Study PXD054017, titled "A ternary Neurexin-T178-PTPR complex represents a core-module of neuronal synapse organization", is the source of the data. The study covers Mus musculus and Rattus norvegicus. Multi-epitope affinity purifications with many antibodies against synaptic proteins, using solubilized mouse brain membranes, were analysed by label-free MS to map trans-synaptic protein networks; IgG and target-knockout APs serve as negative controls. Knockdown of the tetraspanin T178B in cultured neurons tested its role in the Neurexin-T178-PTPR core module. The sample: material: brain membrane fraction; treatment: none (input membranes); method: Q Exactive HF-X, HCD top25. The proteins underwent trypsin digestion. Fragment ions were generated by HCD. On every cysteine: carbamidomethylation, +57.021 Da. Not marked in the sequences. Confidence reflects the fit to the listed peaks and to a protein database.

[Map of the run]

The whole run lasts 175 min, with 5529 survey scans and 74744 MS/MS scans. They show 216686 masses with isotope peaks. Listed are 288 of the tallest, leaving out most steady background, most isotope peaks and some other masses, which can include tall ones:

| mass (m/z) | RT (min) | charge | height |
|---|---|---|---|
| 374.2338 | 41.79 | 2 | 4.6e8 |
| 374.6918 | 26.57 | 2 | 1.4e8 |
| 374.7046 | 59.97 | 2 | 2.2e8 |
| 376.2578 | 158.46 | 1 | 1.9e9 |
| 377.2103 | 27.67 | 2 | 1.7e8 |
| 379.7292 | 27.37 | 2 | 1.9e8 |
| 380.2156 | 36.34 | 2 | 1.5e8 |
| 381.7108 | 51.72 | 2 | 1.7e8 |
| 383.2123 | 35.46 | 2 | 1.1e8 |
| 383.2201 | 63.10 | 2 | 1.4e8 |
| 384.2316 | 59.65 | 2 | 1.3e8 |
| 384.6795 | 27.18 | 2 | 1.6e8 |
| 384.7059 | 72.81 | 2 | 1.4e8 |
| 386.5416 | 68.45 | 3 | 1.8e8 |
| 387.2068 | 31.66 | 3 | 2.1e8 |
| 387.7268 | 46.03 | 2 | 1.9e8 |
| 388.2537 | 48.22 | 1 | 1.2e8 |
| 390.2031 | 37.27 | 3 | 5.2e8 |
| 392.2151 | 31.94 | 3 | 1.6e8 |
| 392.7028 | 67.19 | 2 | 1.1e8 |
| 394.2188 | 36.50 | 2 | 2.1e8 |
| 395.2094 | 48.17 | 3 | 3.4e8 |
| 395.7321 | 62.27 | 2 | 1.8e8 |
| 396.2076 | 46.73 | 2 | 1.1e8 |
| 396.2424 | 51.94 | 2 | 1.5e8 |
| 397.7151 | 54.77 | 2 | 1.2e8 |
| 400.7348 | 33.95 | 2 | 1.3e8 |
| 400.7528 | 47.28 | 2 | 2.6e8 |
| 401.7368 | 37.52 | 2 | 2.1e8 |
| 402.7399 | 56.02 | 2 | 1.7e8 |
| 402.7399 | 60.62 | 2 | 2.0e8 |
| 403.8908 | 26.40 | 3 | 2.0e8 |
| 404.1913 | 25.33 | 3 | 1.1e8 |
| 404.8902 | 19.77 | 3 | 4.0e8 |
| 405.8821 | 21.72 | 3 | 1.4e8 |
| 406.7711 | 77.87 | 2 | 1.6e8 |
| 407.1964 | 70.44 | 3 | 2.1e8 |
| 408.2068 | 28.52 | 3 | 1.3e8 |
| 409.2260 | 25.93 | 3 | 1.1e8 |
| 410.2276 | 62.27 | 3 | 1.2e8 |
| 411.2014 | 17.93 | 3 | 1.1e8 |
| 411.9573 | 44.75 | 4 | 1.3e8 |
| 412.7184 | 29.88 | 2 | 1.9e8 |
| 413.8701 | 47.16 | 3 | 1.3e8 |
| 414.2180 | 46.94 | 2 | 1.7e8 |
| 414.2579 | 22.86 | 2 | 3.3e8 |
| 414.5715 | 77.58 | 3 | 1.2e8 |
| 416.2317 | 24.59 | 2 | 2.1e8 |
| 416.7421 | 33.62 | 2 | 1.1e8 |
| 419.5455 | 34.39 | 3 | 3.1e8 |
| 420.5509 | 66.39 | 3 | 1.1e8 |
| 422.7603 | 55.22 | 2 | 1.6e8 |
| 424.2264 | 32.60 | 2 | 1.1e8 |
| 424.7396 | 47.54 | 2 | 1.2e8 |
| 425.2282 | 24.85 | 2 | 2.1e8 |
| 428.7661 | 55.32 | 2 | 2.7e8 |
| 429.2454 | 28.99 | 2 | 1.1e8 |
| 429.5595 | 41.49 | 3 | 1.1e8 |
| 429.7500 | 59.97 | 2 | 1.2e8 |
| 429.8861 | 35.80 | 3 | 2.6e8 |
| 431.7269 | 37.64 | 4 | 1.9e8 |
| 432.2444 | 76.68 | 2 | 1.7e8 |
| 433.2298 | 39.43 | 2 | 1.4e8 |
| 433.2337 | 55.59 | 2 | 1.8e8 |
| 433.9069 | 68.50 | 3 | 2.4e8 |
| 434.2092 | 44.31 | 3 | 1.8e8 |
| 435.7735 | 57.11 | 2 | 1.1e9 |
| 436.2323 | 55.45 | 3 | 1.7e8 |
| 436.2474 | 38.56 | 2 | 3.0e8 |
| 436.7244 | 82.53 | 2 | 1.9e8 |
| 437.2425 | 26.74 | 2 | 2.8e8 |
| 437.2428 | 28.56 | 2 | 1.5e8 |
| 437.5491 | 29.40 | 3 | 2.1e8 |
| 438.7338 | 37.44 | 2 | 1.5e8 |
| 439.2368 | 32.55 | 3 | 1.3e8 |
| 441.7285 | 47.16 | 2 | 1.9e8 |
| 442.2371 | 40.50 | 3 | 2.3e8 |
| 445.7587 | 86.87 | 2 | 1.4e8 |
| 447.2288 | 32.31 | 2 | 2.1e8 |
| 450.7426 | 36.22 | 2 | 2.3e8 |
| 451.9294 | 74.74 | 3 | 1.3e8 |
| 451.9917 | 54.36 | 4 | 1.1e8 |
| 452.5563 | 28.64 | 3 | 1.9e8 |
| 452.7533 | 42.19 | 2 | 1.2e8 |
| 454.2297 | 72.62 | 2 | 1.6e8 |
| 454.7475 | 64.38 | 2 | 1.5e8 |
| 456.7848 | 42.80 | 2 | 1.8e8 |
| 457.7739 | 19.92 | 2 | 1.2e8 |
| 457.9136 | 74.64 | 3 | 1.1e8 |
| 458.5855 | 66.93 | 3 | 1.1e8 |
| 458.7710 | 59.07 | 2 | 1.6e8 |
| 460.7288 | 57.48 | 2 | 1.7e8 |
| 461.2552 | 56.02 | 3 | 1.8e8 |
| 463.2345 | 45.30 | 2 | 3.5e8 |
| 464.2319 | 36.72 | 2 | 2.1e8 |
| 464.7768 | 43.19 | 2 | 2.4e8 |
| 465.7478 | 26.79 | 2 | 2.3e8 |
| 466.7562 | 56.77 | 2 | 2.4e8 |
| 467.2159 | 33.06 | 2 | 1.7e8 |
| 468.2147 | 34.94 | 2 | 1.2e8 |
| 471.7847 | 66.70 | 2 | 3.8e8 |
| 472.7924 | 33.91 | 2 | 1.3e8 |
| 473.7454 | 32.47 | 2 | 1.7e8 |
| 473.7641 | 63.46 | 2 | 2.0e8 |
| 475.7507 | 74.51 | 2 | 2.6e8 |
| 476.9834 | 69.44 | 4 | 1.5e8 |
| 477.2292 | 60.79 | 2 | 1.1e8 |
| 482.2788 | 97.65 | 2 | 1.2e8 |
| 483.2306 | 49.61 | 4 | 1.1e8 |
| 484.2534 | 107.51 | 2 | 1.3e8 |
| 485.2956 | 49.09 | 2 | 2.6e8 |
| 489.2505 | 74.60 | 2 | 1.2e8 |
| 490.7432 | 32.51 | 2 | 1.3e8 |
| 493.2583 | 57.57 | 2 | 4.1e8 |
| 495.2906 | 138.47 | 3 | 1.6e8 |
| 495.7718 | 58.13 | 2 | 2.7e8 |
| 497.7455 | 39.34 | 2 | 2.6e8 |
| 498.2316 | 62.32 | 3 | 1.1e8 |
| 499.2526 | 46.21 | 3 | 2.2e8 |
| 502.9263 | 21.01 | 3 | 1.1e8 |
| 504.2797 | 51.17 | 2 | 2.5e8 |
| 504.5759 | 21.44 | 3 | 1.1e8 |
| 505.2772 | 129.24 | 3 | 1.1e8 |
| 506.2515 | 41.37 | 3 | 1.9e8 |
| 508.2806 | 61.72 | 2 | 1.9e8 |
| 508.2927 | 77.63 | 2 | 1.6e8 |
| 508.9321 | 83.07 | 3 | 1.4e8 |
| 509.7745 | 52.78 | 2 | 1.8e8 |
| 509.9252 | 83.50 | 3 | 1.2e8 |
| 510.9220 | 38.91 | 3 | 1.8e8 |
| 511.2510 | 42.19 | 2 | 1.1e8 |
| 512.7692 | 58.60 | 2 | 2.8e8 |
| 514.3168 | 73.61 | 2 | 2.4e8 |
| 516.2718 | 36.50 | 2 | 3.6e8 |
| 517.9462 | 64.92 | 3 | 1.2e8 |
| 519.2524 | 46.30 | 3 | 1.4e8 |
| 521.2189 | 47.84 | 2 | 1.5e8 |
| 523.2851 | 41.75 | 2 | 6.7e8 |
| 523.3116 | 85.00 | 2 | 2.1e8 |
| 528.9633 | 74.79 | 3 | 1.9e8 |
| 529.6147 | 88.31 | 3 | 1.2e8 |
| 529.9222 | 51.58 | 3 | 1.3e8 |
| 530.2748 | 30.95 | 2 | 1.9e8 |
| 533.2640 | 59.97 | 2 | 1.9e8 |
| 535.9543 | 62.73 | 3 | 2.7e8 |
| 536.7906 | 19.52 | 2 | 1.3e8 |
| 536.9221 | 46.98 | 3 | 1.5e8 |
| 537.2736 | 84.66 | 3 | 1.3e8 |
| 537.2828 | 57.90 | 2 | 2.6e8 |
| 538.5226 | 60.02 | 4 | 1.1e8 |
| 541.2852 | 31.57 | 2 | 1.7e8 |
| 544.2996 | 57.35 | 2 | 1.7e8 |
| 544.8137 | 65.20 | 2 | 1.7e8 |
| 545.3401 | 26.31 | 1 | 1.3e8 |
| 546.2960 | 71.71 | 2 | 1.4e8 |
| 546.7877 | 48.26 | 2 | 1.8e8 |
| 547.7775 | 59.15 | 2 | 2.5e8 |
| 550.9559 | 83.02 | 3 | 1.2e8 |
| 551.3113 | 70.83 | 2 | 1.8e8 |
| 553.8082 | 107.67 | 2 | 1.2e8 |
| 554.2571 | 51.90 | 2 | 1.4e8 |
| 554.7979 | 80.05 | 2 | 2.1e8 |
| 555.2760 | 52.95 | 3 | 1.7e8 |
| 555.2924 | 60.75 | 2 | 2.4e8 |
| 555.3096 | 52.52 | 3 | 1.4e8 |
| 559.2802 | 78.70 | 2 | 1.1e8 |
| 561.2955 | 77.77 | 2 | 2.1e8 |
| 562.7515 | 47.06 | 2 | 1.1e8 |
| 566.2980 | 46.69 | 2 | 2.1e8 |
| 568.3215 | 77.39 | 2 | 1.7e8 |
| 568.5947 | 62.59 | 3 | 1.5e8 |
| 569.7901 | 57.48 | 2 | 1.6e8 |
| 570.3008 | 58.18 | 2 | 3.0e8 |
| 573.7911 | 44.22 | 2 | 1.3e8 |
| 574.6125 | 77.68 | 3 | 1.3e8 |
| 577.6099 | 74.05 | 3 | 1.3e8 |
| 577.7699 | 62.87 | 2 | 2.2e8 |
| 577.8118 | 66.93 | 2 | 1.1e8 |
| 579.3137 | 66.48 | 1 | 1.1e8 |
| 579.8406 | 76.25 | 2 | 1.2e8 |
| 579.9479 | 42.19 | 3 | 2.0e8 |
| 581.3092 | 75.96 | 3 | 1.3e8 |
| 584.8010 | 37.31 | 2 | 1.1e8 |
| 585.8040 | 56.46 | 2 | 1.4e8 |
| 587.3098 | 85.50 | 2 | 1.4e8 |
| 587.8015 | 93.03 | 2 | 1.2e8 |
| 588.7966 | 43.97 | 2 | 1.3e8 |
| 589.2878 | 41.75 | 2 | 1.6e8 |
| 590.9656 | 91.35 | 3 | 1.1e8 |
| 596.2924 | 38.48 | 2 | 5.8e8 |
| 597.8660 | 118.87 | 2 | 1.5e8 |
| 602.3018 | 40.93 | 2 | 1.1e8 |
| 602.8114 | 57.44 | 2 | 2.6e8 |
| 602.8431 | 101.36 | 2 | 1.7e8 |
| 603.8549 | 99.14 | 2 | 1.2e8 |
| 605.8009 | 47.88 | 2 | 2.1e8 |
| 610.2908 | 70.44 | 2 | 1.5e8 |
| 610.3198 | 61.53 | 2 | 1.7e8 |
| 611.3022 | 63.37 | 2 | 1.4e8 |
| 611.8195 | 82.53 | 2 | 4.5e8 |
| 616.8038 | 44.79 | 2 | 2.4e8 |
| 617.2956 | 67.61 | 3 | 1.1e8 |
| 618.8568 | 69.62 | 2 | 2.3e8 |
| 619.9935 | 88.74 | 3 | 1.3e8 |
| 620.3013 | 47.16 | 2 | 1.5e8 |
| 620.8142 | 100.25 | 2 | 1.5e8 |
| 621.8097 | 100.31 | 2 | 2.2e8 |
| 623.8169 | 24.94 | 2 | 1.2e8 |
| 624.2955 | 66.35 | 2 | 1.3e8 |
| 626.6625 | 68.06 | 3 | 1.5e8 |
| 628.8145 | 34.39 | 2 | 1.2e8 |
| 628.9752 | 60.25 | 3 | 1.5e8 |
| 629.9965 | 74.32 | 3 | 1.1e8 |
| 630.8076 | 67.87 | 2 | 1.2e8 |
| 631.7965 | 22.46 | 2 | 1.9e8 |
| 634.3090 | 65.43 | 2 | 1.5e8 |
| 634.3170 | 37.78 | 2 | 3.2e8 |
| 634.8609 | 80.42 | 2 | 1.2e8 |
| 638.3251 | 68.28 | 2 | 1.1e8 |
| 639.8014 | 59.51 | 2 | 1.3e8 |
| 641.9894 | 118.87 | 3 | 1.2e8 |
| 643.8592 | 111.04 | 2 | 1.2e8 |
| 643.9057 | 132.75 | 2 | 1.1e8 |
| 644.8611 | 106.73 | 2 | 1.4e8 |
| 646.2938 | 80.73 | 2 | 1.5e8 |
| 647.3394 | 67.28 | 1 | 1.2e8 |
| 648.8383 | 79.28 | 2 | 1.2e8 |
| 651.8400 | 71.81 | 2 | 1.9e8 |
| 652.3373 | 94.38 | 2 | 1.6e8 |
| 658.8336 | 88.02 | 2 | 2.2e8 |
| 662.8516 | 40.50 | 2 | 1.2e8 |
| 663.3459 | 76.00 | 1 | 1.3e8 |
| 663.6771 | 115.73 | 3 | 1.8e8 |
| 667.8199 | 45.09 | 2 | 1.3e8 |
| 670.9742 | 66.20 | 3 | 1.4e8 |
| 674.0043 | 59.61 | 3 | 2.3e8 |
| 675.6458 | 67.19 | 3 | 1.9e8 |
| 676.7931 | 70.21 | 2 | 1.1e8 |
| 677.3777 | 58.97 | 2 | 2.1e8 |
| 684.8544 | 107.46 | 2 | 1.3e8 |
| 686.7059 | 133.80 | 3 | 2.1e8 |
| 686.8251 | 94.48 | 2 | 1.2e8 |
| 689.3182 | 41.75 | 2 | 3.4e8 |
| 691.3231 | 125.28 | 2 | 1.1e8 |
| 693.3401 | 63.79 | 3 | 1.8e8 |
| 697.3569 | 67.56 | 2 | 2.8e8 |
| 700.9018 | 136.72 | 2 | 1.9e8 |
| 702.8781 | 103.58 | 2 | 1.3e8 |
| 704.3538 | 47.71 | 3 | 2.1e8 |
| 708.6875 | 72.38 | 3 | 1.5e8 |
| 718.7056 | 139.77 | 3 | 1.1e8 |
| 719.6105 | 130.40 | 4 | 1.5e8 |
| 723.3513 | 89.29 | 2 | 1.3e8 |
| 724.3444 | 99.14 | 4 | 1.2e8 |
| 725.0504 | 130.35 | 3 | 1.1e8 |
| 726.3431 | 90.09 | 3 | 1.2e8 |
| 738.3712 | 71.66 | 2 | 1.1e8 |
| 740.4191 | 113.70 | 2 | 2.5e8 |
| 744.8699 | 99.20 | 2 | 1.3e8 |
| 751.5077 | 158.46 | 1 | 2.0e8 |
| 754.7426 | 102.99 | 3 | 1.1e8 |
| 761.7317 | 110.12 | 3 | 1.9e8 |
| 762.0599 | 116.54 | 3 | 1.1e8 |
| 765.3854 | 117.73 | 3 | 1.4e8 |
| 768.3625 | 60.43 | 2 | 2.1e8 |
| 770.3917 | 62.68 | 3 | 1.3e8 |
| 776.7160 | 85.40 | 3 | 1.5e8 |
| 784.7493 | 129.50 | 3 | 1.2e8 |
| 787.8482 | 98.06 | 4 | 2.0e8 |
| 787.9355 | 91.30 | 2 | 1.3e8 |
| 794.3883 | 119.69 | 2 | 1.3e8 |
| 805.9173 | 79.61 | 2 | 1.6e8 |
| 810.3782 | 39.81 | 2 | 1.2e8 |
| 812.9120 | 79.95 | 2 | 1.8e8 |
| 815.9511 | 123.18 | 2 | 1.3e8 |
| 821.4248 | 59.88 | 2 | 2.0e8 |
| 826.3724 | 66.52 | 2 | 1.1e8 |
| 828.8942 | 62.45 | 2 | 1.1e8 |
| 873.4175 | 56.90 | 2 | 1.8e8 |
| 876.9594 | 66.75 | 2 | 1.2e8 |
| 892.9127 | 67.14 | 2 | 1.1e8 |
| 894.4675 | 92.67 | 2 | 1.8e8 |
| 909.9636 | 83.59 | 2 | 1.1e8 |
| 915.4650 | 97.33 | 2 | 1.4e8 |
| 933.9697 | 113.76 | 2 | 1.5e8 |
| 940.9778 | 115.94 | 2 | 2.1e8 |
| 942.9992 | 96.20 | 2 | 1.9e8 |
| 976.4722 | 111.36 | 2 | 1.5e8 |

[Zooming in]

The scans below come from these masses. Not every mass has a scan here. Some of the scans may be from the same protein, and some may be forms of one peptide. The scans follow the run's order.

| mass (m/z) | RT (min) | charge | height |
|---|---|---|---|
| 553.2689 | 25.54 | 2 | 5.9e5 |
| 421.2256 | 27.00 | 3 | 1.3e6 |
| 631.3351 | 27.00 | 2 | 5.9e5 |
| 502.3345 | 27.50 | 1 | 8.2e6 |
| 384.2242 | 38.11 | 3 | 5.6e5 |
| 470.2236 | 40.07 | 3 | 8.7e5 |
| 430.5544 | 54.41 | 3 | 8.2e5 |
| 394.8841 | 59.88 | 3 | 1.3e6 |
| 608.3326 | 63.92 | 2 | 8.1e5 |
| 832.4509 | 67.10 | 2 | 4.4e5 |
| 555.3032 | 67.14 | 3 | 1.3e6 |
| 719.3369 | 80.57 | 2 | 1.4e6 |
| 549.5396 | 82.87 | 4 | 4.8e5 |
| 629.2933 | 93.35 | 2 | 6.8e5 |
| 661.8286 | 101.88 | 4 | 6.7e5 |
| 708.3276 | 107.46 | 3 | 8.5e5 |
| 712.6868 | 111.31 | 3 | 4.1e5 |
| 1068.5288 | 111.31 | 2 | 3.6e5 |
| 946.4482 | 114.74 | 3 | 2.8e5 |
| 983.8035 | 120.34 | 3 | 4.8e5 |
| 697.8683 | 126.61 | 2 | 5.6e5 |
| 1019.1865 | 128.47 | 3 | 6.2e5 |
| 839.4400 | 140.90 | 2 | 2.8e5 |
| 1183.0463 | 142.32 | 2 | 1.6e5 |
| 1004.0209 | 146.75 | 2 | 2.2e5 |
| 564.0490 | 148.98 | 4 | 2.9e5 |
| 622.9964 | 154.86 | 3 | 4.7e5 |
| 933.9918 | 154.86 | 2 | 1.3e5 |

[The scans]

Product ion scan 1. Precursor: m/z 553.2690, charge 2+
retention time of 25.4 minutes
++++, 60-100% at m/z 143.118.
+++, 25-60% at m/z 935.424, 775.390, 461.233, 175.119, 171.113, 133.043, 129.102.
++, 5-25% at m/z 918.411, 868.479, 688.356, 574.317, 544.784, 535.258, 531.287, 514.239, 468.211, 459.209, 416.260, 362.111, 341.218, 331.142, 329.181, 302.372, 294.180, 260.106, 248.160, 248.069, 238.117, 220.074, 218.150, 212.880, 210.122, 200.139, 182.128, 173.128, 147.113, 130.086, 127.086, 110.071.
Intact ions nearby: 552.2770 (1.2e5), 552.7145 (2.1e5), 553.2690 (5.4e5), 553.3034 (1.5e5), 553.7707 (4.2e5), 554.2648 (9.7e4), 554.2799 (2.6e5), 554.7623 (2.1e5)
Possible identities: {"AVCSNINEAK": "confident"}
Protein: Phosphatidylinositol 3,4,5-trisphosphate-dependent Rac exchanger 2 protein (Prex2, Q3LAC4)
Peaks accounted for:
- y(1)-H2O, 129.102
- y(1)-NH3, 130.086
- imm C(cam), 133.043
- a(2), 143.118
- y(1), 147.113
- b(2), 171.113
- y(2)-H2O, 200.139
- y(2), 218.150
- internal CS-CO, 220.074
- internal CS, 248.069
- internal VC, 260.106
- y(3)-H2O, 329.181
- b(3), 331.142
- internal CSN, 362.111
- y(8)-H2O^2, 459.209
- y(4), 461.233
- y(8)^2, 468.211
- y(5), 574.317
- y(6), 688.356
- y(7), 775.390
- y(8)-NH3, 918.411
- y(8), 935.424

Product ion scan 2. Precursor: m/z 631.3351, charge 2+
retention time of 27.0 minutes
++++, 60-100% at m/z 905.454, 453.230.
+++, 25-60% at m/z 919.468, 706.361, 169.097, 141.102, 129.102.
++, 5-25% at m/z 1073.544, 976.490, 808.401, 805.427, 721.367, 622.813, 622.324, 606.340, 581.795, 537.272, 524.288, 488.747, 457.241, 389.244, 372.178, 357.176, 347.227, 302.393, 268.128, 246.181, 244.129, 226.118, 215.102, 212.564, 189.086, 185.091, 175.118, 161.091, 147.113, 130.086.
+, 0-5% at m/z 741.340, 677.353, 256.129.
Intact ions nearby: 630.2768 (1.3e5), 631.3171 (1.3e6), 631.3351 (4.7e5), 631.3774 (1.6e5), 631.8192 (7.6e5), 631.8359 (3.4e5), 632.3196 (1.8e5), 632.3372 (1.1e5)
Possible identities: {"VDKNVTEETVK": "confident"}
Protein: Phosphatidylinositol 3,4,5-trisphosphate-dependent Rac exchanger 2 protein (Prex2, Q3LAC4)
Peaks accounted for:
- y(1)-H2O, 129.102
- y(1)-NH3, 130.086
- y(1), 147.113
- b(2), 215.102
- y(2), 246.181
- y(3), 347.227
- b(4), 457.241
- y(9)^2, 524.288
- y(10)^2, 581.795
- precursor-H2O^2, 622.324
- y(6), 706.361
- y(7), 805.427
- y(8), 919.468
Another precursor seems to contribute: TSPAPSDSATTVK (2+, m/z 631.32): b(2) 189.086, b(4) 357.176, y(6) 606.340, y(7) 721.367, y(8) 808.401, y(9) 905.454, y(10) 976.490, y(11) 1073.544

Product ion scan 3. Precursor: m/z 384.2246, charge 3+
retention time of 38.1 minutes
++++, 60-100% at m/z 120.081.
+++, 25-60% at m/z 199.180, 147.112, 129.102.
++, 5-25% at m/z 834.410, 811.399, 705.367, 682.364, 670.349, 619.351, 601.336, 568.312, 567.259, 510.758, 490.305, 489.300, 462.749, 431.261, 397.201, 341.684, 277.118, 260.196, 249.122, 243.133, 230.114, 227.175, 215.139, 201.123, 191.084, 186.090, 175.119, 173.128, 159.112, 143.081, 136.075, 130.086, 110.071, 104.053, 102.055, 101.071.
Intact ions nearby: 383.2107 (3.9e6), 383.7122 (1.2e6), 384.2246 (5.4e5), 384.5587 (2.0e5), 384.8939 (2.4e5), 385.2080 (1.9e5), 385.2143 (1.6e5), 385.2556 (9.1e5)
Possible identities: {"LILENHAAAAK": "confident"}
Protein: Pleckstrin homology domain containing, family G (with RhoGef domain) member 1 (Plekhg1, A0A5F8MPP0)
Peaks accounted for:
- imm E, 102.055
- imm H, 110.071
- y(1)-H2O, 129.102
- y(1)-NH3, 130.086
- y(1), 147.112
- a(2), 199.180
- y(2)-NH3, 201.123
- b(2), 227.175
- y(7)^2, 341.684
- y(8)-H2O^2, 397.201
- y(5), 431.261
- y(9)^2, 462.749
- y(6), 568.312
- y(7), 682.364
- y(8), 811.399

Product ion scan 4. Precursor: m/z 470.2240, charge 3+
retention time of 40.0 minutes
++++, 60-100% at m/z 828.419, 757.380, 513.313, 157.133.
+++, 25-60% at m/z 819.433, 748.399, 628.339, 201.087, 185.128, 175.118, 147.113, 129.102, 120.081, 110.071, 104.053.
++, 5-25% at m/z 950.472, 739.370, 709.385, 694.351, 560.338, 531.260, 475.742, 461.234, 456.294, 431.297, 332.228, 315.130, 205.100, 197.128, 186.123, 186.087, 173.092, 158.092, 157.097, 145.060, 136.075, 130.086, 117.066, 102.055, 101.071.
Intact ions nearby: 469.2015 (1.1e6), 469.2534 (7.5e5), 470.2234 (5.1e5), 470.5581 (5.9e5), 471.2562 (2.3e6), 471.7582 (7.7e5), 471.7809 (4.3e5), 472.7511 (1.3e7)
Possible identities: {"GSNAEMAGMEVGKK": "confident"}
Protein: Phosphatidylinositol 3,4,5-trisphosphate-dependent Rac exchanger 2 protein (Prex2, Q3LAC4)
Peaks accounted for:
- imm E, 102.055
- imm M, 104.053
- a(2), 117.066
- y(1)-H2O, 129.102
- y(1)-NH3, 130.086
- b(2), 145.060
- y(1), 147.113
- internal NAE, 315.130
- y(3), 332.228
- y(4), 431.297
- y(9)^2, 475.742
- y(10)-H2O^2, 531.260
- y(5), 560.338
- y(7), 748.399
- y(8), 819.433
- y(9), 950.472

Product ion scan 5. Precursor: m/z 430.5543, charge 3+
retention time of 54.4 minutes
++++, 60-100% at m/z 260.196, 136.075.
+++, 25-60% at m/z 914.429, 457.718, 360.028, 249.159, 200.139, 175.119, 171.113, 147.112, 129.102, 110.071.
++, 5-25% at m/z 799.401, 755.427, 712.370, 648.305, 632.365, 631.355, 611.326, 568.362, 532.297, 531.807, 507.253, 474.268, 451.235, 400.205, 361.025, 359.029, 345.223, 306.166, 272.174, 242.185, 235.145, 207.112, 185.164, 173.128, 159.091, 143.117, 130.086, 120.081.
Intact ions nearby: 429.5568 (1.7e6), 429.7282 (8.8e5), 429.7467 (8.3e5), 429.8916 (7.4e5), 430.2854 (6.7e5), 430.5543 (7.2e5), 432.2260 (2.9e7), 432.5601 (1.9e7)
Possible identities: {"LYVDSTHELGR": "confident"}
Protein: Pleckstrin homology domain containing, family G (with RhoGef domain) member 1 (Plekhg1, A0A5F8MPP0)
Peaks accounted for:
- imm H, 110.071
- imm Y, 136.075
- internal LG-CO, 143.117
- internal LG, 171.113
- y(1), 175.119
- a(2), 249.159
- y(5)^2, 306.166
- y(3), 345.223
- y(7)^2, 400.205
- y(8)^2, 457.718
- y(4), 474.268
- y(9)^2, 507.253
- y(5), 611.326
- y(6), 712.370
- y(7), 799.401
- y(8), 914.429

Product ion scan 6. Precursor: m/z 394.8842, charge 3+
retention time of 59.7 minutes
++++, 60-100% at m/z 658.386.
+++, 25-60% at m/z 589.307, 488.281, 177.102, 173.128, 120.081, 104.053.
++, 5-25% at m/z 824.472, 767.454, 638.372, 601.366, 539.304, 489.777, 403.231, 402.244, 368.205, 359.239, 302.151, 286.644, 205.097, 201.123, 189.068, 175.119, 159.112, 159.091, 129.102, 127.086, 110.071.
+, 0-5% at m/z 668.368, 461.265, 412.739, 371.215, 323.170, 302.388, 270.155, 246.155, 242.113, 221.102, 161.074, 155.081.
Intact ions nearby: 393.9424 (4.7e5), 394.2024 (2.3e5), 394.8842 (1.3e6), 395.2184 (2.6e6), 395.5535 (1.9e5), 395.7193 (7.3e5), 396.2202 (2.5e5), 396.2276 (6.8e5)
Possible identities: {"GFGPSVVHAVGR": "confident"}
Protein: Phosphatidylinositol 3,4,5-trisphosphate-dependent Rac exchanger 2 protein (Prex2, Q3LAC4)
Peaks accounted for:
- imm H, 110.071
- imm F, 120.081
- y(1), 175.119
- a(2), 177.102
- b(2), 205.097
- internal GPS, 242.113
- y(5)^2, 270.155
- internal FGP, 302.151
- y(4), 402.244
- y(8)^2, 412.739
- y(9)^2, 461.265
- y(10)^2, 489.777
- y(5), 539.304
- y(6), 638.372
- y(8), 824.472

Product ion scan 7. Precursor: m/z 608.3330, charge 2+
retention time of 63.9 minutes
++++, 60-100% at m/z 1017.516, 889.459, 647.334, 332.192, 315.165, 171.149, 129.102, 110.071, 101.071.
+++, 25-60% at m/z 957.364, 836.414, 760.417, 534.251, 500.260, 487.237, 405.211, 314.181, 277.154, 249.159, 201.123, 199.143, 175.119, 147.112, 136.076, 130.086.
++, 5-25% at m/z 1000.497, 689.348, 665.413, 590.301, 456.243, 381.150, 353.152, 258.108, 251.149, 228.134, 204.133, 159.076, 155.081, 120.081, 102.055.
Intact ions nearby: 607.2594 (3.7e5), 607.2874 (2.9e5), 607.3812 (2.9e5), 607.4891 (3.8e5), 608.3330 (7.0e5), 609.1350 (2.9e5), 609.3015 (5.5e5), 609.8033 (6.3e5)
Possible identities: {"VVQEILETER": "confident"}
Protein: Pleckstrin homology domain containing, family G (with RhoGef domain) member 1 (Plekhg1, A0A5F8MPP0)
Peaks accounted for:
- imm Q, 101.071
- imm E, 102.055
- a(2), 171.149
- y(1), 175.119
- b(2), 199.143
- internal VQ, 228.134
- internal QE, 258.108
- y(5)-H2O^2, 315.165
- y(3), 405.211
- b(4), 456.243
- y(8)-H2O^2, 500.260
- y(4), 534.251
- y(5), 647.334
- y(6), 760.417
- y(7), 889.459
- y(8)-NH3, 1000.497
- y(8), 1017.516

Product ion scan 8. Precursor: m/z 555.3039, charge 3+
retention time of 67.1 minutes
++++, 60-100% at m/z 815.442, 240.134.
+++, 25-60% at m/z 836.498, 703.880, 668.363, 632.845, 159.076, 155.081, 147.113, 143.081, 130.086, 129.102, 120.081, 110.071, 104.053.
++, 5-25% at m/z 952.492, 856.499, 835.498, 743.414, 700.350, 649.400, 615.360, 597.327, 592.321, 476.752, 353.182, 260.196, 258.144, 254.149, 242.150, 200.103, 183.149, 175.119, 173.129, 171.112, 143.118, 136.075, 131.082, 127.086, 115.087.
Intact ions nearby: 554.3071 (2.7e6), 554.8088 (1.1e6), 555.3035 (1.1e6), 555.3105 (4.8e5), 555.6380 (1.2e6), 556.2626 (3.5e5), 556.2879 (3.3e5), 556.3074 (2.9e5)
Possible identities: {"GTVAAAAGLHPGQCIIK": "confident"}
Protein: Phosphatidylinositol 3,4,5-trisphosphate-dependent Rac exchanger 2 protein (Prex2, Q3LAC4)
Peaks accounted for:
- imm H, 110.071
- internal AA-CO, 115.087
- y(1)-H2O, 129.102
- y(1)-NH3, 130.086
- a(2), 131.082
- internal AA, 143.081
- internal VA-CO, 143.118
- y(1), 147.113
- b(2), 159.076
- internal VA, 171.112
- internal AAG, 200.103
- b(3)-H2O, 240.134
- internal VAA, 242.150
- b(3), 258.144
- y(2), 260.196
- y(8)^2, 476.752
- y(11)^2, 597.327
- y(12)^2, 632.845
- y(13)^2, 668.363
- y(14)^2, 703.880
- y(7), 815.442
- y(8), 952.492
Another precursor seems to contribute: GPVLQLNNVR (2+, m/z 555.32): b(2) 155.081, y(1) 175.119, b(3) 254.149, y(5) 615.360, y(6) 743.414, y(7) 856.499

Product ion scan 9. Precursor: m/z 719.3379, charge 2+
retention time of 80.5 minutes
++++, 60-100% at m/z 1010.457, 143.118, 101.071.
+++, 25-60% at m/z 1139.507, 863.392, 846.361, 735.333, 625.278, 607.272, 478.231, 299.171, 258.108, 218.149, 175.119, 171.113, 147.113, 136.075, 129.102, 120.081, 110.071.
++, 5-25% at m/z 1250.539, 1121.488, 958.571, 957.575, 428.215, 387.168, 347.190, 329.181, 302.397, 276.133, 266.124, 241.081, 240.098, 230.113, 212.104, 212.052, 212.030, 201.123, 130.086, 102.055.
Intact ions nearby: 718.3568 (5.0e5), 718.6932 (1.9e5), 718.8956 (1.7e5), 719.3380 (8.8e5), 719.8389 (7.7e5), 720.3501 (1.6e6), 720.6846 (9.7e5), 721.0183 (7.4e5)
Possible identities: {"GLQEFQQEMEAK": "confident"}
Protein: Phosphatidylinositol 3,4,5-trisphosphate-dependent Rac exchanger 2 protein (Prex2, Q3LAC4)
Peaks accounted for:
- imm Q, 101.071
- imm E, 102.055
- imm F, 120.081
- y(1)-H2O, 129.102
- y(1)-NH3, 130.086
- a(2), 143.118
- y(1), 147.113
- b(2), 171.113
- y(2)-NH3, 201.123
- y(2), 218.149
- internal QE-CO, 230.113
- internal QE-H2O, 240.098
- internal QE, 258.108
- internal FQ, 276.133
- b(3), 299.171
- y(3)-H2O, 329.181
- y(3), 347.190
- b(4), 428.215
- y(4), 478.231
- y(5), 607.272
- y(10)-H2O^2, 625.278
- y(6), 735.333
- y(7)-NH3, 846.361
- y(7), 863.392
- y(8), 1010.457
- y(9)-H2O, 1121.488
- y(9), 1139.507
- y(10)-NH3, 1250.539

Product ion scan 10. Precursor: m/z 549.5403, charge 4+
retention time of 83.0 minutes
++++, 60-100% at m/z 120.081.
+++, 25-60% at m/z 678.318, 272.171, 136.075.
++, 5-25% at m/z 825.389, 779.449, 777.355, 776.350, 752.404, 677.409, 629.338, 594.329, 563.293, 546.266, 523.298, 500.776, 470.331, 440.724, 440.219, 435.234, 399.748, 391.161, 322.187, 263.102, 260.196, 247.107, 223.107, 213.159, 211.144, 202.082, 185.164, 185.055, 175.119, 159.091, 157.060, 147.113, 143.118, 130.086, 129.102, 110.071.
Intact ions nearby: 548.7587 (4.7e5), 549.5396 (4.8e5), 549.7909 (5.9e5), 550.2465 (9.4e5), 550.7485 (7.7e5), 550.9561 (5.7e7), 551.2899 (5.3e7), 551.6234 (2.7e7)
Possible identities: {"SNEGSYGFGLEDKNKVPIIK": "probable"}
Protein: Phosphatidylinositol 3,4,5-trisphosphate-dependent Rac exchanger 2 protein (Prex2, Q3LAC4)
Peaks accounted for:
- imm F, 120.081
- y(1)-H2O, 129.102
- y(1)-NH3, 130.086
- imm Y, 136.075
- y(1), 147.113
- b(2)-NH3, 185.055
- b(2), 202.082
- internal PI, 211.144
- y(2), 260.196
- y(4), 470.331
- y(12)^2, 677.409
- y(14)^2, 779.449

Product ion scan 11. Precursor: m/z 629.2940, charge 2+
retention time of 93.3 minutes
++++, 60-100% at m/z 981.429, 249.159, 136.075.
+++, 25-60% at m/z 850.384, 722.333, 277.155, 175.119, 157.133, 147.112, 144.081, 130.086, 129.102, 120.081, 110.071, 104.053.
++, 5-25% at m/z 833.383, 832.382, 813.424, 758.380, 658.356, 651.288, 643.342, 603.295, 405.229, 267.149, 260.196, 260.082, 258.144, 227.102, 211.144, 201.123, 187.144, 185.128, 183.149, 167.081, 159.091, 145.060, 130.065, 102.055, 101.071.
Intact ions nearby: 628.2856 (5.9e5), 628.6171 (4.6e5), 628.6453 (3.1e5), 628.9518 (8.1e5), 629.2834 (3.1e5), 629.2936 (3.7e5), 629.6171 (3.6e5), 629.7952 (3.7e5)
Possible identities: {"YIMQAMDVMR": "confident"}
Protein: Phosphatidylinositol 3,4,5-trisphosphate-dependent Rac exchanger 2 protein (Prex2, Q3LAC4)
Peaks accounted for:
- imm Q, 101.071
- imm M, 104.053
- imm Y, 136.075
- y(1), 175.119
- a(2), 249.159
- b(2), 277.155
- y(3), 405.229
- y(5), 651.288
- y(6), 722.333
- y(7)-H2O, 832.382
- y(7)-H2O 13C, 833.383
- y(7), 850.384
- y(8), 981.429

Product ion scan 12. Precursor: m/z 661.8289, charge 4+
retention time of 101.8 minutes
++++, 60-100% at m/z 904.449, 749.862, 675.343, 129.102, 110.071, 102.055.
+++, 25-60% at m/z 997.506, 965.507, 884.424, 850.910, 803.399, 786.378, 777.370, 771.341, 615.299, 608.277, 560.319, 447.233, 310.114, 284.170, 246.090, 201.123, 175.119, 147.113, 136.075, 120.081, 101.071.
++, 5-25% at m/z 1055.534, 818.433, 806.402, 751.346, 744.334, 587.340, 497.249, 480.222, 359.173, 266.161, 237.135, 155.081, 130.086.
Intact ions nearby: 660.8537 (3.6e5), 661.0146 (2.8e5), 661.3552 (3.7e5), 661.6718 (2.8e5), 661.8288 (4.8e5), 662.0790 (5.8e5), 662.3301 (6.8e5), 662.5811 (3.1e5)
Possible identities: {"DGHGLQYLLKEEDLETQDIYHK": "confident"}
Protein: Phosphatidylinositol 3,4,5-trisphosphate-dependent Rac exchanger 2 protein (Prex2, Q3LAC4)
Peaks accounted for:
- imm Q, 101.071
- imm E, 102.055
- imm H, 110.071
- y(1)-H2O, 129.102
- y(1)-NH3, 130.086
- imm Y, 136.075
- y(1), 147.113
- y(2)-H2O, 266.161
- y(2), 284.170
- b(3), 310.114
- y(3), 447.233
- b(5), 480.222
- y(4), 560.319
- b(6), 608.277
- y(5), 675.343
- b(13)^2, 749.862
- y(12)-H2O^2, 751.346
- b(7), 771.341
- y(6)-NH3, 786.378
- y(6), 803.399
- b(14)^2, 806.402
- b(8), 884.424
- y(7), 904.449
- b(9), 997.506

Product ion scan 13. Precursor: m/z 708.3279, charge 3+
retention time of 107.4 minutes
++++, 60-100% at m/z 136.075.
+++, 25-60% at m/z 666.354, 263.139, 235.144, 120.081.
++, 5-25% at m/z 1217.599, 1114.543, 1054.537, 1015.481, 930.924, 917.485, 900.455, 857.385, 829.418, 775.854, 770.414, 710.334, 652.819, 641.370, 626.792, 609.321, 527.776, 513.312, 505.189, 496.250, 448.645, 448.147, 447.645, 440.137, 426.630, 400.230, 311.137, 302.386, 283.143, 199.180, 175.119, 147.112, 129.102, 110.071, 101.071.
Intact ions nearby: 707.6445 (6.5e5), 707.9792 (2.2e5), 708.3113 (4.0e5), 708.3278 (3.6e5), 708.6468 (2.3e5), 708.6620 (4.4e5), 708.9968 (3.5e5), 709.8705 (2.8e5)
Possible identities: {"VYFYMDSYHFEQLPQR": "confident"}
Protein: Phosphatidylinositol 3,4,5-trisphosphate-dependent Rac exchanger 2 protein (Prex2, Q3LAC4)
Peaks accounted for:
- imm Q, 101.071
- imm H, 110.071
- imm F, 120.081
- imm Y, 136.075
- y(1), 175.119
- a(2), 235.144
- b(2), 263.139
- internal YF-CO, 283.143
- internal YF, 311.137
- y(3), 400.230
- y(4), 513.312
- y(8)^2, 527.776
- y(5), 641.370
- y(10)^2, 652.819
- y(11)^2, 710.334
- y(6), 770.414
- y(12)^2, 775.854
- y(13)^2, 857.385
- y(7)-NH3, 900.455
- y(7), 917.485
- y(14)^2, 930.924
- y(8), 1054.537
- y(9), 1217.599

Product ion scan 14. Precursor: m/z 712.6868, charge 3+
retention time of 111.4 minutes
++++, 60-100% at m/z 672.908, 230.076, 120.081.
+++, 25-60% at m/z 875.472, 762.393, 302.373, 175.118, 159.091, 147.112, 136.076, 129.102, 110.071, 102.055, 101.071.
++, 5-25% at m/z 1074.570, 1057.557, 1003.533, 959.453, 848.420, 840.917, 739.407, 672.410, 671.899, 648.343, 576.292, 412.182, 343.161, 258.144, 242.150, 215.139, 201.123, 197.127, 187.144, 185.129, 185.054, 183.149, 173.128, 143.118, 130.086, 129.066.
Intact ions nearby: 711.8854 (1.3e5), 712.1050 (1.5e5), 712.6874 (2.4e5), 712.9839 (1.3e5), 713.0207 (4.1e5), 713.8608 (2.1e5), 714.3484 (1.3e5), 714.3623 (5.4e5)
Possible identities: {"DNISVEEFQAQINTASLEK": "probable"}
Protein: Phosphatidylinositol 3,4,5-trisphosphate-dependent Rac exchanger 2 protein (Prex2, Q3LAC4)
Peaks accounted for:
- imm Q, 101.071
- imm E, 102.055
- imm F, 120.081
- y(1)-H2O, 129.102
- y(1)-NH3, 130.086
- y(1), 147.112
- b(2), 230.076
- y(2)-H2O, 258.144
- b(3), 343.161
- b(4)-H2O, 412.182
- y(6), 648.343
- y(7), 762.393
- y(8), 875.472
- y(9), 1003.533
- y(10)-NH3, 1057.557
- y(10), 1074.570

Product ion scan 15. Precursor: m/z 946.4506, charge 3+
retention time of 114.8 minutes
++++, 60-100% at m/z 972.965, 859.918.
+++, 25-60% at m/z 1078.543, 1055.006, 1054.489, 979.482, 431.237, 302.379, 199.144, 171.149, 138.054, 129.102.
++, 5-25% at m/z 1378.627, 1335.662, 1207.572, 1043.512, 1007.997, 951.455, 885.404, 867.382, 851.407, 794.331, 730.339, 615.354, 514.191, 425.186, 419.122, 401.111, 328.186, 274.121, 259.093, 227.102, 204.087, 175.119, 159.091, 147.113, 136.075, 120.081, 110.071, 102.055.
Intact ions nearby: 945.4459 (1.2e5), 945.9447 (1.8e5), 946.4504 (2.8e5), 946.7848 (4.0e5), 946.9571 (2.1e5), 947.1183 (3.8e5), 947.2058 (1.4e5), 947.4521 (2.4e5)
Possible identities: {"VVEECLYPEPSAQQEVGACFLHFK": "confident"}
Protein: Phosphatidylinositol 3,4,5-trisphosphate-dependent Rac exchanger 2 protein (Prex2, Q3LAC4)
Peaks accounted for:
- imm E, 102.055
- imm H, 110.071
- imm F, 120.081
- y(1)-H2O, 129.102
- imm Y, 136.075
- y(1), 147.113
- a(2), 171.149
- b(2), 199.144
- internal PE, 227.102
- internal EE, 259.093
- internal CL, 274.121
- b(3), 328.186
- internal EEC-H2O, 401.111
- internal EEC, 419.122
- y(3), 431.237
- b(6), 730.339
- y(6), 851.407
- y(15)^2, 859.918
- y(17)^2, 972.965
- y(8), 979.482
- y(18)^2, 1054.489
- y(18)^2 13C, 1055.006
- y(9), 1078.543
- y(10), 1207.572
- y(11), 1335.662

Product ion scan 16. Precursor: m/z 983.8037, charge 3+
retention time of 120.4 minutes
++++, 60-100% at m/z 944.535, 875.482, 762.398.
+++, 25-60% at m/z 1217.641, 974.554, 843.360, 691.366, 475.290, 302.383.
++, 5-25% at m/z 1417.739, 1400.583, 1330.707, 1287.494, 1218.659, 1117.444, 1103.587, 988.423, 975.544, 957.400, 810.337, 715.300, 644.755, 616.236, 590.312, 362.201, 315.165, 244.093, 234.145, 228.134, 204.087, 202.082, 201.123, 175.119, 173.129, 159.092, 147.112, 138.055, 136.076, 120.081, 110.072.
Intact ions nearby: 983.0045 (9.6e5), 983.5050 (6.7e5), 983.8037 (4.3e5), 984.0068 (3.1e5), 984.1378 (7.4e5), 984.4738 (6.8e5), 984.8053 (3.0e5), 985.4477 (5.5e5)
Possible identities: {"SDEHFVQNCTSLNSLNEVIATDLQSK": "confident"}
Protein: Phosphatidylinositol 3,4,5-trisphosphate-dependent Rac exchanger 2 protein (Prex2, Q3LAC4)
Peaks accounted for:
- imm H, 110.072
- imm F, 120.081
- y(1), 147.112
- internal SL-CO, 173.129
- internal SL, 201.123
- internal NS, 202.082
- internal VQ, 228.134
- y(2), 234.145
- internal NE, 244.093
- internal SLN, 315.165
- y(3), 362.201
- y(4), 475.290
- y(5), 590.312
- b(5), 616.236
- b(11)-NH3^2, 644.755
- y(6), 691.366
- b(6), 715.300
- y(7), 762.398
- b(14)^2, 810.337
- b(7), 843.360
- y(8), 875.482
- b(8), 957.400
- y(9), 974.554
- y(9) 13C, 975.544
- b(17)^2, 988.423
- y(10), 1103.587
- b(9), 1117.444
- y(11), 1217.641
- y(11) 13C, 1218.659
- b(11)-H2O, 1287.494
- y(12), 1330.707
- b(12)-H2O, 1400.583
- y(13), 1417.739

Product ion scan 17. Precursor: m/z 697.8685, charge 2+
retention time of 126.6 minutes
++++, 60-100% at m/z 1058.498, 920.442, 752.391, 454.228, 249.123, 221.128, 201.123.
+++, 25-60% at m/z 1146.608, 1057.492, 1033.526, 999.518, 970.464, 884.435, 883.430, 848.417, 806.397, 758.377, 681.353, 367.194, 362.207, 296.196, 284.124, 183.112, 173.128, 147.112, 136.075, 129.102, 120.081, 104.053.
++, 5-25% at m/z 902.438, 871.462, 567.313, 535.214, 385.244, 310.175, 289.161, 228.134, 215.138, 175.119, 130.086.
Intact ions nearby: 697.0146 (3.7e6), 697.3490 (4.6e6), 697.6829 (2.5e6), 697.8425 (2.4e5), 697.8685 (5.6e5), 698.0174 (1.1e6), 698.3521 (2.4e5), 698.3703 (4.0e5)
Possible identities: {"TFLLNCMLLGGR": "confident"}
Protein: Phosphatidylinositol 3,4,5-trisphosphate-dependent Rac exchanger 2 protein (Prex2, Q3LAC4)
Peaks accounted for:
- imm M, 104.053
- imm F, 120.081
- y(1), 175.119
- a(2), 221.128
- internal LGG, 228.134
- b(2), 249.123
- y(3), 289.161
- b(3), 362.207
- y(7), 806.397
- y(8), 920.442
- y(9), 1033.526
- y(10), 1146.608
Another precursor seems to contribute: VTIAQGYDALSSMANISGYK (3+, m/z 697.01): y(1) 147.112, b(2) 201.123, y(2) 310.175, y(3) 367.194, b(4) 385.244, y(4) 454.228, y(5) 567.313, y(6) 681.353, y(7) 752.391, b(8) 848.417, y(8) 883.430, y(9) 970.464, y(10) 1057.492

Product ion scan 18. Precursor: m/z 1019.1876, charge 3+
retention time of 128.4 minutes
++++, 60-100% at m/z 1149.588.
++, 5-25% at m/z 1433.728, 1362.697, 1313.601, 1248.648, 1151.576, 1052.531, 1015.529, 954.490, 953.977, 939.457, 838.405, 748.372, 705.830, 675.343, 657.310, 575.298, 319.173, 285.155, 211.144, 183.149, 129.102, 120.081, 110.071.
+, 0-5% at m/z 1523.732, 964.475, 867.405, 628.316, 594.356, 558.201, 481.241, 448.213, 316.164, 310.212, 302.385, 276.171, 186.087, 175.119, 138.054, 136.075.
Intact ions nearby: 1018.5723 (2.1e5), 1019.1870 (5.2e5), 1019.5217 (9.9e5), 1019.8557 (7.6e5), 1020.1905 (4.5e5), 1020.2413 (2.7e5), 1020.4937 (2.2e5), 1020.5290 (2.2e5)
Possible identities: {"VSFFFKPSEEDPLVANVPLTYQVEGSR": "confident"}
Protein: Phosphatidylinositol 3,4,5-trisphosphate-dependent Rac exchanger 2 protein (Prex2, Q3LAC4)
Peaks accounted for:
- imm F, 120.081
- imm Y, 136.075
- y(1), 175.119
- internal PL-CO, 183.149
- internal AN, 186.087
- internal PL, 211.144
- internal FK, 276.171
- internal VAN, 285.155
- internal PLV, 310.212
- b(3)-H2O, 316.164
- y(3), 319.173
- y(4), 448.213
- b(4), 481.241
- internal PSEED, 558.201
- y(10)^2, 575.298
- internal PLVANV, 594.356
- b(5), 628.316
- b(11)^2, 657.310
- y(6), 675.343
- b(12)^2, 705.830
- y(7), 838.405
- y(8), 939.457
- b(17)^2, 953.977
- b(17)^2 13C, 954.490
- y(9), 1052.531
- y(10), 1149.588
- y(11), 1248.648
- b(11), 1313.601
- y(12), 1362.697
- y(13), 1433.728
- b(13), 1523.732

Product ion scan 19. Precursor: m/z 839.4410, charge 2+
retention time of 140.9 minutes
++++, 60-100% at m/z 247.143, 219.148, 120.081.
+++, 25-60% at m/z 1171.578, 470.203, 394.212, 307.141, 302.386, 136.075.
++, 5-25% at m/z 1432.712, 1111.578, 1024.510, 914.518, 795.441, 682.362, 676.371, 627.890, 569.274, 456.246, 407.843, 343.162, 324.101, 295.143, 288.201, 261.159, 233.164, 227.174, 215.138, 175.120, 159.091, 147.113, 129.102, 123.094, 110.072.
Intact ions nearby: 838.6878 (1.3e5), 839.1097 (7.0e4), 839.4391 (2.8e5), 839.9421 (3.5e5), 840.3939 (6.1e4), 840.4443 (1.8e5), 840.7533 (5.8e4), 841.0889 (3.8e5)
Possible identities: {"VFFLFDNLLVYCK": "confident"}
Protein: Phosphatidylinositol 3,4,5-trisphosphate-dependent Rac exchanger 2 protein (Prex2, Q3LAC4)
Peaks accounted for:
- imm F, 120.081
- y(1)-H2O, 129.102
- imm Y, 136.075
- y(1), 147.113
- a(2), 219.148
- internal LL, 227.174
- internal FL-CO, 233.164
- b(2), 247.143
- internal FL, 261.159
- internal FF, 295.143
- y(2), 307.141
- internal YC, 324.101
- internal DNL, 343.162
- b(3), 394.212
- internal DNLL, 456.246
- y(3), 470.203
- y(4), 569.274
- y(5), 682.362
- y(6), 795.441
- y(8), 1024.510
- y(9), 1171.578

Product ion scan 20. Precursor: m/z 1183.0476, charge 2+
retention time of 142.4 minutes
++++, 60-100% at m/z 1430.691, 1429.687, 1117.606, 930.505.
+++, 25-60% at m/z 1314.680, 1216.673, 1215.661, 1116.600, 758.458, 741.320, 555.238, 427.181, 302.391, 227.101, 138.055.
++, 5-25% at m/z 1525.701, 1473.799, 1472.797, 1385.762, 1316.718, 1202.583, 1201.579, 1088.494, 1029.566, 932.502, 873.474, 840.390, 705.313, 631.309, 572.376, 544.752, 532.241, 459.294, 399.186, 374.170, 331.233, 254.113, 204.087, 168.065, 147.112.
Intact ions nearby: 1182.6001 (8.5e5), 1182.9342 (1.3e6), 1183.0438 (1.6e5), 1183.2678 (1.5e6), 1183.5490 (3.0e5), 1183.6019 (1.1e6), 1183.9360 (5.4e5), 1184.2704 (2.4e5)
Possible identities: {"[Gln->pyro-Glu]-QDSIQWVYDSLESAQEDIQK": "probable"}
Protein: Phosphatidylinositol 3,4,5-trisphosphate-dependent Rac exchanger 2 protein (Prex2, Q3LAC4)
Peaks accounted for:
- y(1), 147.112
- a(4), 399.186
- b(4), 427.181
- b(5), 555.238
- b(6), 741.320
- b(7), 840.390
- y(13), 1525.701
Another precursor seems to contribute: TGSESSRPNTALLDPSSPEFSAVVSVGDWLQAIK (3+, m/z 1182.60): y(3) 331.233, y(4) 459.294, y(5) 572.376, b(7) 705.313, y(6) 758.458, y(7) 873.474, y(8) 930.505, y(9) 1029.566, b(11) 1088.494, y(10) 1116.600, b(12) 1201.579, y(11) 1215.661, b(13) 1314.680, y(13) 1385.762, b(14) 1429.687, y(14) 1472.797

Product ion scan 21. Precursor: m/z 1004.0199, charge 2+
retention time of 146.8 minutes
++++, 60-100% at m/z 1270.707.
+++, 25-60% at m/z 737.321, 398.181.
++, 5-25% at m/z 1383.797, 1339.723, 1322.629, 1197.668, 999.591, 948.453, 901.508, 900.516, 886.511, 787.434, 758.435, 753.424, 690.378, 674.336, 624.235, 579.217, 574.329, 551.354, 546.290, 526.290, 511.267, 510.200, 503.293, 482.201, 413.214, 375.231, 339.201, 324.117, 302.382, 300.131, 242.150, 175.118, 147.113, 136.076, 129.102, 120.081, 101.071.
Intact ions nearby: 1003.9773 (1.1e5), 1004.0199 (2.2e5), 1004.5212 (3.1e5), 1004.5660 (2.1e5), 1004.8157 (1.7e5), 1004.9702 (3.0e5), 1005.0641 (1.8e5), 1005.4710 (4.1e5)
Possible identities: {"[Gln->pyro-Glu]-QDPWNLPSSIQALAQSIR": "confident"}
Protein: Phosphatidylinositol 3,4,5-trisphosphate-dependent Rac exchanger 2 protein (Prex2, Q3LAC4)
Peaks accounted for:
- imm Q, 101.071
- y(1), 175.118
- internal IQ, 242.150
- b(3), 324.117
- y(3), 375.231
- internal PWN, 398.181
- a(4), 482.201
- y(4), 503.293
- b(4), 510.200
- internal PWNL, 511.267
- y(5), 574.329
- b(5), 624.235
- b(6), 737.321
- y(7), 758.435
- y(8), 886.511
- y(9), 999.591
- y(12), 1270.707
- y(13), 1383.797

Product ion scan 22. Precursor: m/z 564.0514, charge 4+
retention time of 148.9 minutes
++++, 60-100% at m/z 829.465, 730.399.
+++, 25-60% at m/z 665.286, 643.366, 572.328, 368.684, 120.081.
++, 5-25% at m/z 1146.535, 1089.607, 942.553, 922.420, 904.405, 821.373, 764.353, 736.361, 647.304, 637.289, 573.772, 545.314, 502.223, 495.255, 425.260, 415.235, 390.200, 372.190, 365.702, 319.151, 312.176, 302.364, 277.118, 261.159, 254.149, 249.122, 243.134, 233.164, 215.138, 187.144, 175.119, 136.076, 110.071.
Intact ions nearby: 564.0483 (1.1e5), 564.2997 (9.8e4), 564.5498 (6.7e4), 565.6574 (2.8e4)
Possible identities: {"TERDYVGTLEFLVSAFLHR": "probable"}
Protein: Phosphatidylinositol 3,4,5-trisphosphate-dependent Rac exchanger 2 protein (Prex2, Q3LAC4)
Peaks accounted for:
- imm H, 110.071
- imm F, 120.081
- imm Y, 136.076
- y(1), 175.119
- internal TL-CO, 187.144
- internal TL, 215.138
- internal FL-CO, 233.164
- internal LE, 243.134
- internal EF-CO, 249.122
- internal FL, 261.159
- internal EF, 277.118
- y(2), 312.176
- y(6)^2, 365.702
- internal LEF-H2O, 372.190
- internal LEF, 390.200
- y(7)^2, 415.235
- y(3), 425.260
- b(4), 502.223
- y(9)^2, 545.314
- y(4), 572.328
- b(10)-H2O^2, 573.772
- a(5), 637.289
- y(5), 643.366
- b(5), 665.286
- y(6), 730.399
- a(6), 736.361
- b(6), 764.353
- b(7), 821.373
- y(7), 829.465
- b(8)-H2O, 904.405
- b(8), 922.420
- y(8), 942.553
- y(9), 1089.607
- b(10)-H2O, 1146.535

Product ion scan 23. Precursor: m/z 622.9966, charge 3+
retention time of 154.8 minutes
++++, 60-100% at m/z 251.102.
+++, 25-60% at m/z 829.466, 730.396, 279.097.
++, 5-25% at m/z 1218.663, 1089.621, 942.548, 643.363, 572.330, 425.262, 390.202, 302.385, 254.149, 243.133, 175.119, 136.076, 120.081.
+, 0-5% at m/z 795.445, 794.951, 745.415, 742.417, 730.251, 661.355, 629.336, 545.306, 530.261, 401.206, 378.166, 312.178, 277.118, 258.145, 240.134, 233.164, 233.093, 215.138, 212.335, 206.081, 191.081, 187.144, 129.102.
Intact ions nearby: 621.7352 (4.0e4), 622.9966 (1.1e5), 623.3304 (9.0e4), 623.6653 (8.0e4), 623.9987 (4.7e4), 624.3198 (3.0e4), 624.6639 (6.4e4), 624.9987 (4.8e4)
Compared with scan 22, this peptide measures about 386.21 Da lighter. Shared peaks include that scan's y(2), y(3), y(4), y(5), y(6), y(7), y(8) and y(9).
Possible identities: {"DYVGTLEFLVSAFLHR": "confident"}
Protein: Phosphatidylinositol 3,4,5-trisphosphate-dependent Rac exchanger 2 protein (Prex2, Q3LAC4)
Peaks accounted for:
- imm F, 120.081
- imm Y, 136.076
- y(1), 175.119
- internal TL-CO, 187.144
- internal TL, 215.138
- internal VGT-H2O, 240.134
- internal LE, 243.133
- a(2), 251.102
- internal VGT, 258.145
- internal EF, 277.118
- b(2), 279.097
- y(2), 312.178
- b(3), 378.166
- internal LEF, 390.202
- internal GTLE, 401.206
- y(3), 425.262
- y(4), 572.330
- y(5), 643.363
- y(6), 730.396
- y(13)^2, 745.415
- y(14)^2, 794.951
- y(14)^2 13C, 795.445
- y(7), 829.466
- y(8), 942.548
- y(9), 1089.621
- y(10), 1218.663

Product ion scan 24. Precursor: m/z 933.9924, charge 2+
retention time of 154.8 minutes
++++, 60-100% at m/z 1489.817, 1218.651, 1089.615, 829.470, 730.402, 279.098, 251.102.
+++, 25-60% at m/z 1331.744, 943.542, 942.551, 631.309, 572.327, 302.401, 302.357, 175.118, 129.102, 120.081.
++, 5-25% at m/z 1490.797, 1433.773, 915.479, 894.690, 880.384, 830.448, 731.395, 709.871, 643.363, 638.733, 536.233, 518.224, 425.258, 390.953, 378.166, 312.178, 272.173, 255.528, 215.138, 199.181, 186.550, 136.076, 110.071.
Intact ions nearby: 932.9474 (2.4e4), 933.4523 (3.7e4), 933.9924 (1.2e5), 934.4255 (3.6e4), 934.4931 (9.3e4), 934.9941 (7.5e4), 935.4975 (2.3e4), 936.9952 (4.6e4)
Same neutral mass as scan 23, in a different charge state and at about the same time. Shared peaks include that scan's y(3), y(4), y(5), y(6), y(7), y(8), y(9) and y(10).
Possible identities: {"DYVGTLEFLVSAFLHR": "confident"}
Protein: Phosphatidylinositol 3,4,5-trisphosphate-dependent Rac exchanger 2 protein (Prex2, Q3LAC4)
Peaks accounted for:
- imm H, 110.071
- imm F, 120.081
- imm Y, 136.076
- y(1), 175.118
- internal TL, 215.138
- a(2), 251.102
- b(2), 279.098
- y(2), 312.178
- b(3), 378.166
- y(3), 425.258
- b(5)-H2O, 518.224
- b(5), 536.233
- y(4), 572.327
- b(6)-H2O, 631.309
- y(5), 643.363
- y(6), 730.402
- y(6) 13C, 731.395
- y(7), 829.470
- y(8), 942.551
- y(8) 13C, 943.542
- y(9), 1089.615
- y(10), 1218.651
- y(11), 1331.744
- y(13), 1489.817
- y(13) 13C, 1490.797

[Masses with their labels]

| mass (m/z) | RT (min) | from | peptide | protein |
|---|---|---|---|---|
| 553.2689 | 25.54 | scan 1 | AVCSNINEAK | Prex2 |
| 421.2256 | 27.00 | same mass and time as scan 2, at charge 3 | VDKNVTEETVK | Prex2 |
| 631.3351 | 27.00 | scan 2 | VDKNVTEETVK | Prex2 |
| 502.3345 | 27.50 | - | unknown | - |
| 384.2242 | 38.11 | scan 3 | LILENHAAAAK | Plekhg1 |
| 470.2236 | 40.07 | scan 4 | GSNAEMAGMEVGKK | Prex2 |
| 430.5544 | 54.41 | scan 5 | LYVDSTHELGR | Plekhg1 |
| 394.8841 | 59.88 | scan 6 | GFGPSVVHAVGR | Prex2 |
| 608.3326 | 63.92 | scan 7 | VVQEILETER | Plekhg1 |
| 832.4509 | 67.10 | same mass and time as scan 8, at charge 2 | GTVAAAAGLHPGQCIIK | Prex2 |
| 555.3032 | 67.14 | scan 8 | GTVAAAAGLHPGQCIIK | Prex2 |
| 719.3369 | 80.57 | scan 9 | GLQEFQQEMEAK | Prex2 |
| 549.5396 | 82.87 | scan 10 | SNEGSYGFGLEDKNKVPIIK | Prex2 |
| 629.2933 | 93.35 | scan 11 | YIMQAMDVMR | Prex2 |
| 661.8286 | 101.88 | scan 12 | DGHGLQYLLKEEDLETQDIYHK | Prex2 |
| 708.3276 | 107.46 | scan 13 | VYFYMDSYHFEQLPQR | Prex2 |
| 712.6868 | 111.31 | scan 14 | DNISVEEFQAQINTASLEK | Prex2 |
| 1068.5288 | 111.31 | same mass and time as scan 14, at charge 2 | DNISVEEFQAQINTASLEK | Prex2 |
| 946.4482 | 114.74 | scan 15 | VVEECLYPEPSAQQEVGACFLHFK | Prex2 |
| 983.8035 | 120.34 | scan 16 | SDEHFVQNCTSLNSLNEVIATDLQSK | Prex2 |
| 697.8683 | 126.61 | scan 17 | TFLLNCMLLGGR | Prex2 |
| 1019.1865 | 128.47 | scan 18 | VSFFFKPSEEDPLVANVPLTYQVEGSR | Prex2 |
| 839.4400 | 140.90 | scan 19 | VFFLFDNLLVYCK | Prex2 |
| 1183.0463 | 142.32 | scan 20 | [Gln->pyro-Glu]-QDSIQWVYDSLESAQEDIQK | Prex2 |
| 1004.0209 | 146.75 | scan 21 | [Gln->pyro-Glu]-QDPWNLPSSIQALAQSIR | Prex2 |
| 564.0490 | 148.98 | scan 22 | TERDYVGTLEFLVSAFLHR | Prex2 |
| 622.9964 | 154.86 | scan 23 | DYVGTLEFLVSAFLHR | Prex2 |
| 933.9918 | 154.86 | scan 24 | DYVGTLEFLVSAFLHR | Prex2 |

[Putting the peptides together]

- Scans 1, 2, 4, 6, 8, 9, 10, 11, 12, 13, 14, 15, 16, 17, 18, 19, 20, 21, 22, 23 and 24: 20 peptides of Phosphatidylinositol 3,4,5-trisphosphate-dependent Rac exchanger 2 protein (Prex2, Q3LAC4). These scans cover residues 26-44, 53-63, 82-105, 136-147, 198-207, 256-268, 590-609, 614-627, 685-713, 743-762, 851-876, 999-1020, 1188-1199, 1212-1229, 1340-1366, 1371-1386, 1414-1432 and 1550-1559 of its 1598 residues.
- Scans 3, 5 and 7: 3 peptides of Pleckstrin homology domain containing, family G (with RhoGef domain) member 1 (Plekhg1, A0A5F8MPP0). These scans cover residues 191-200, 488-498 and 957-967 of its 1465 residues.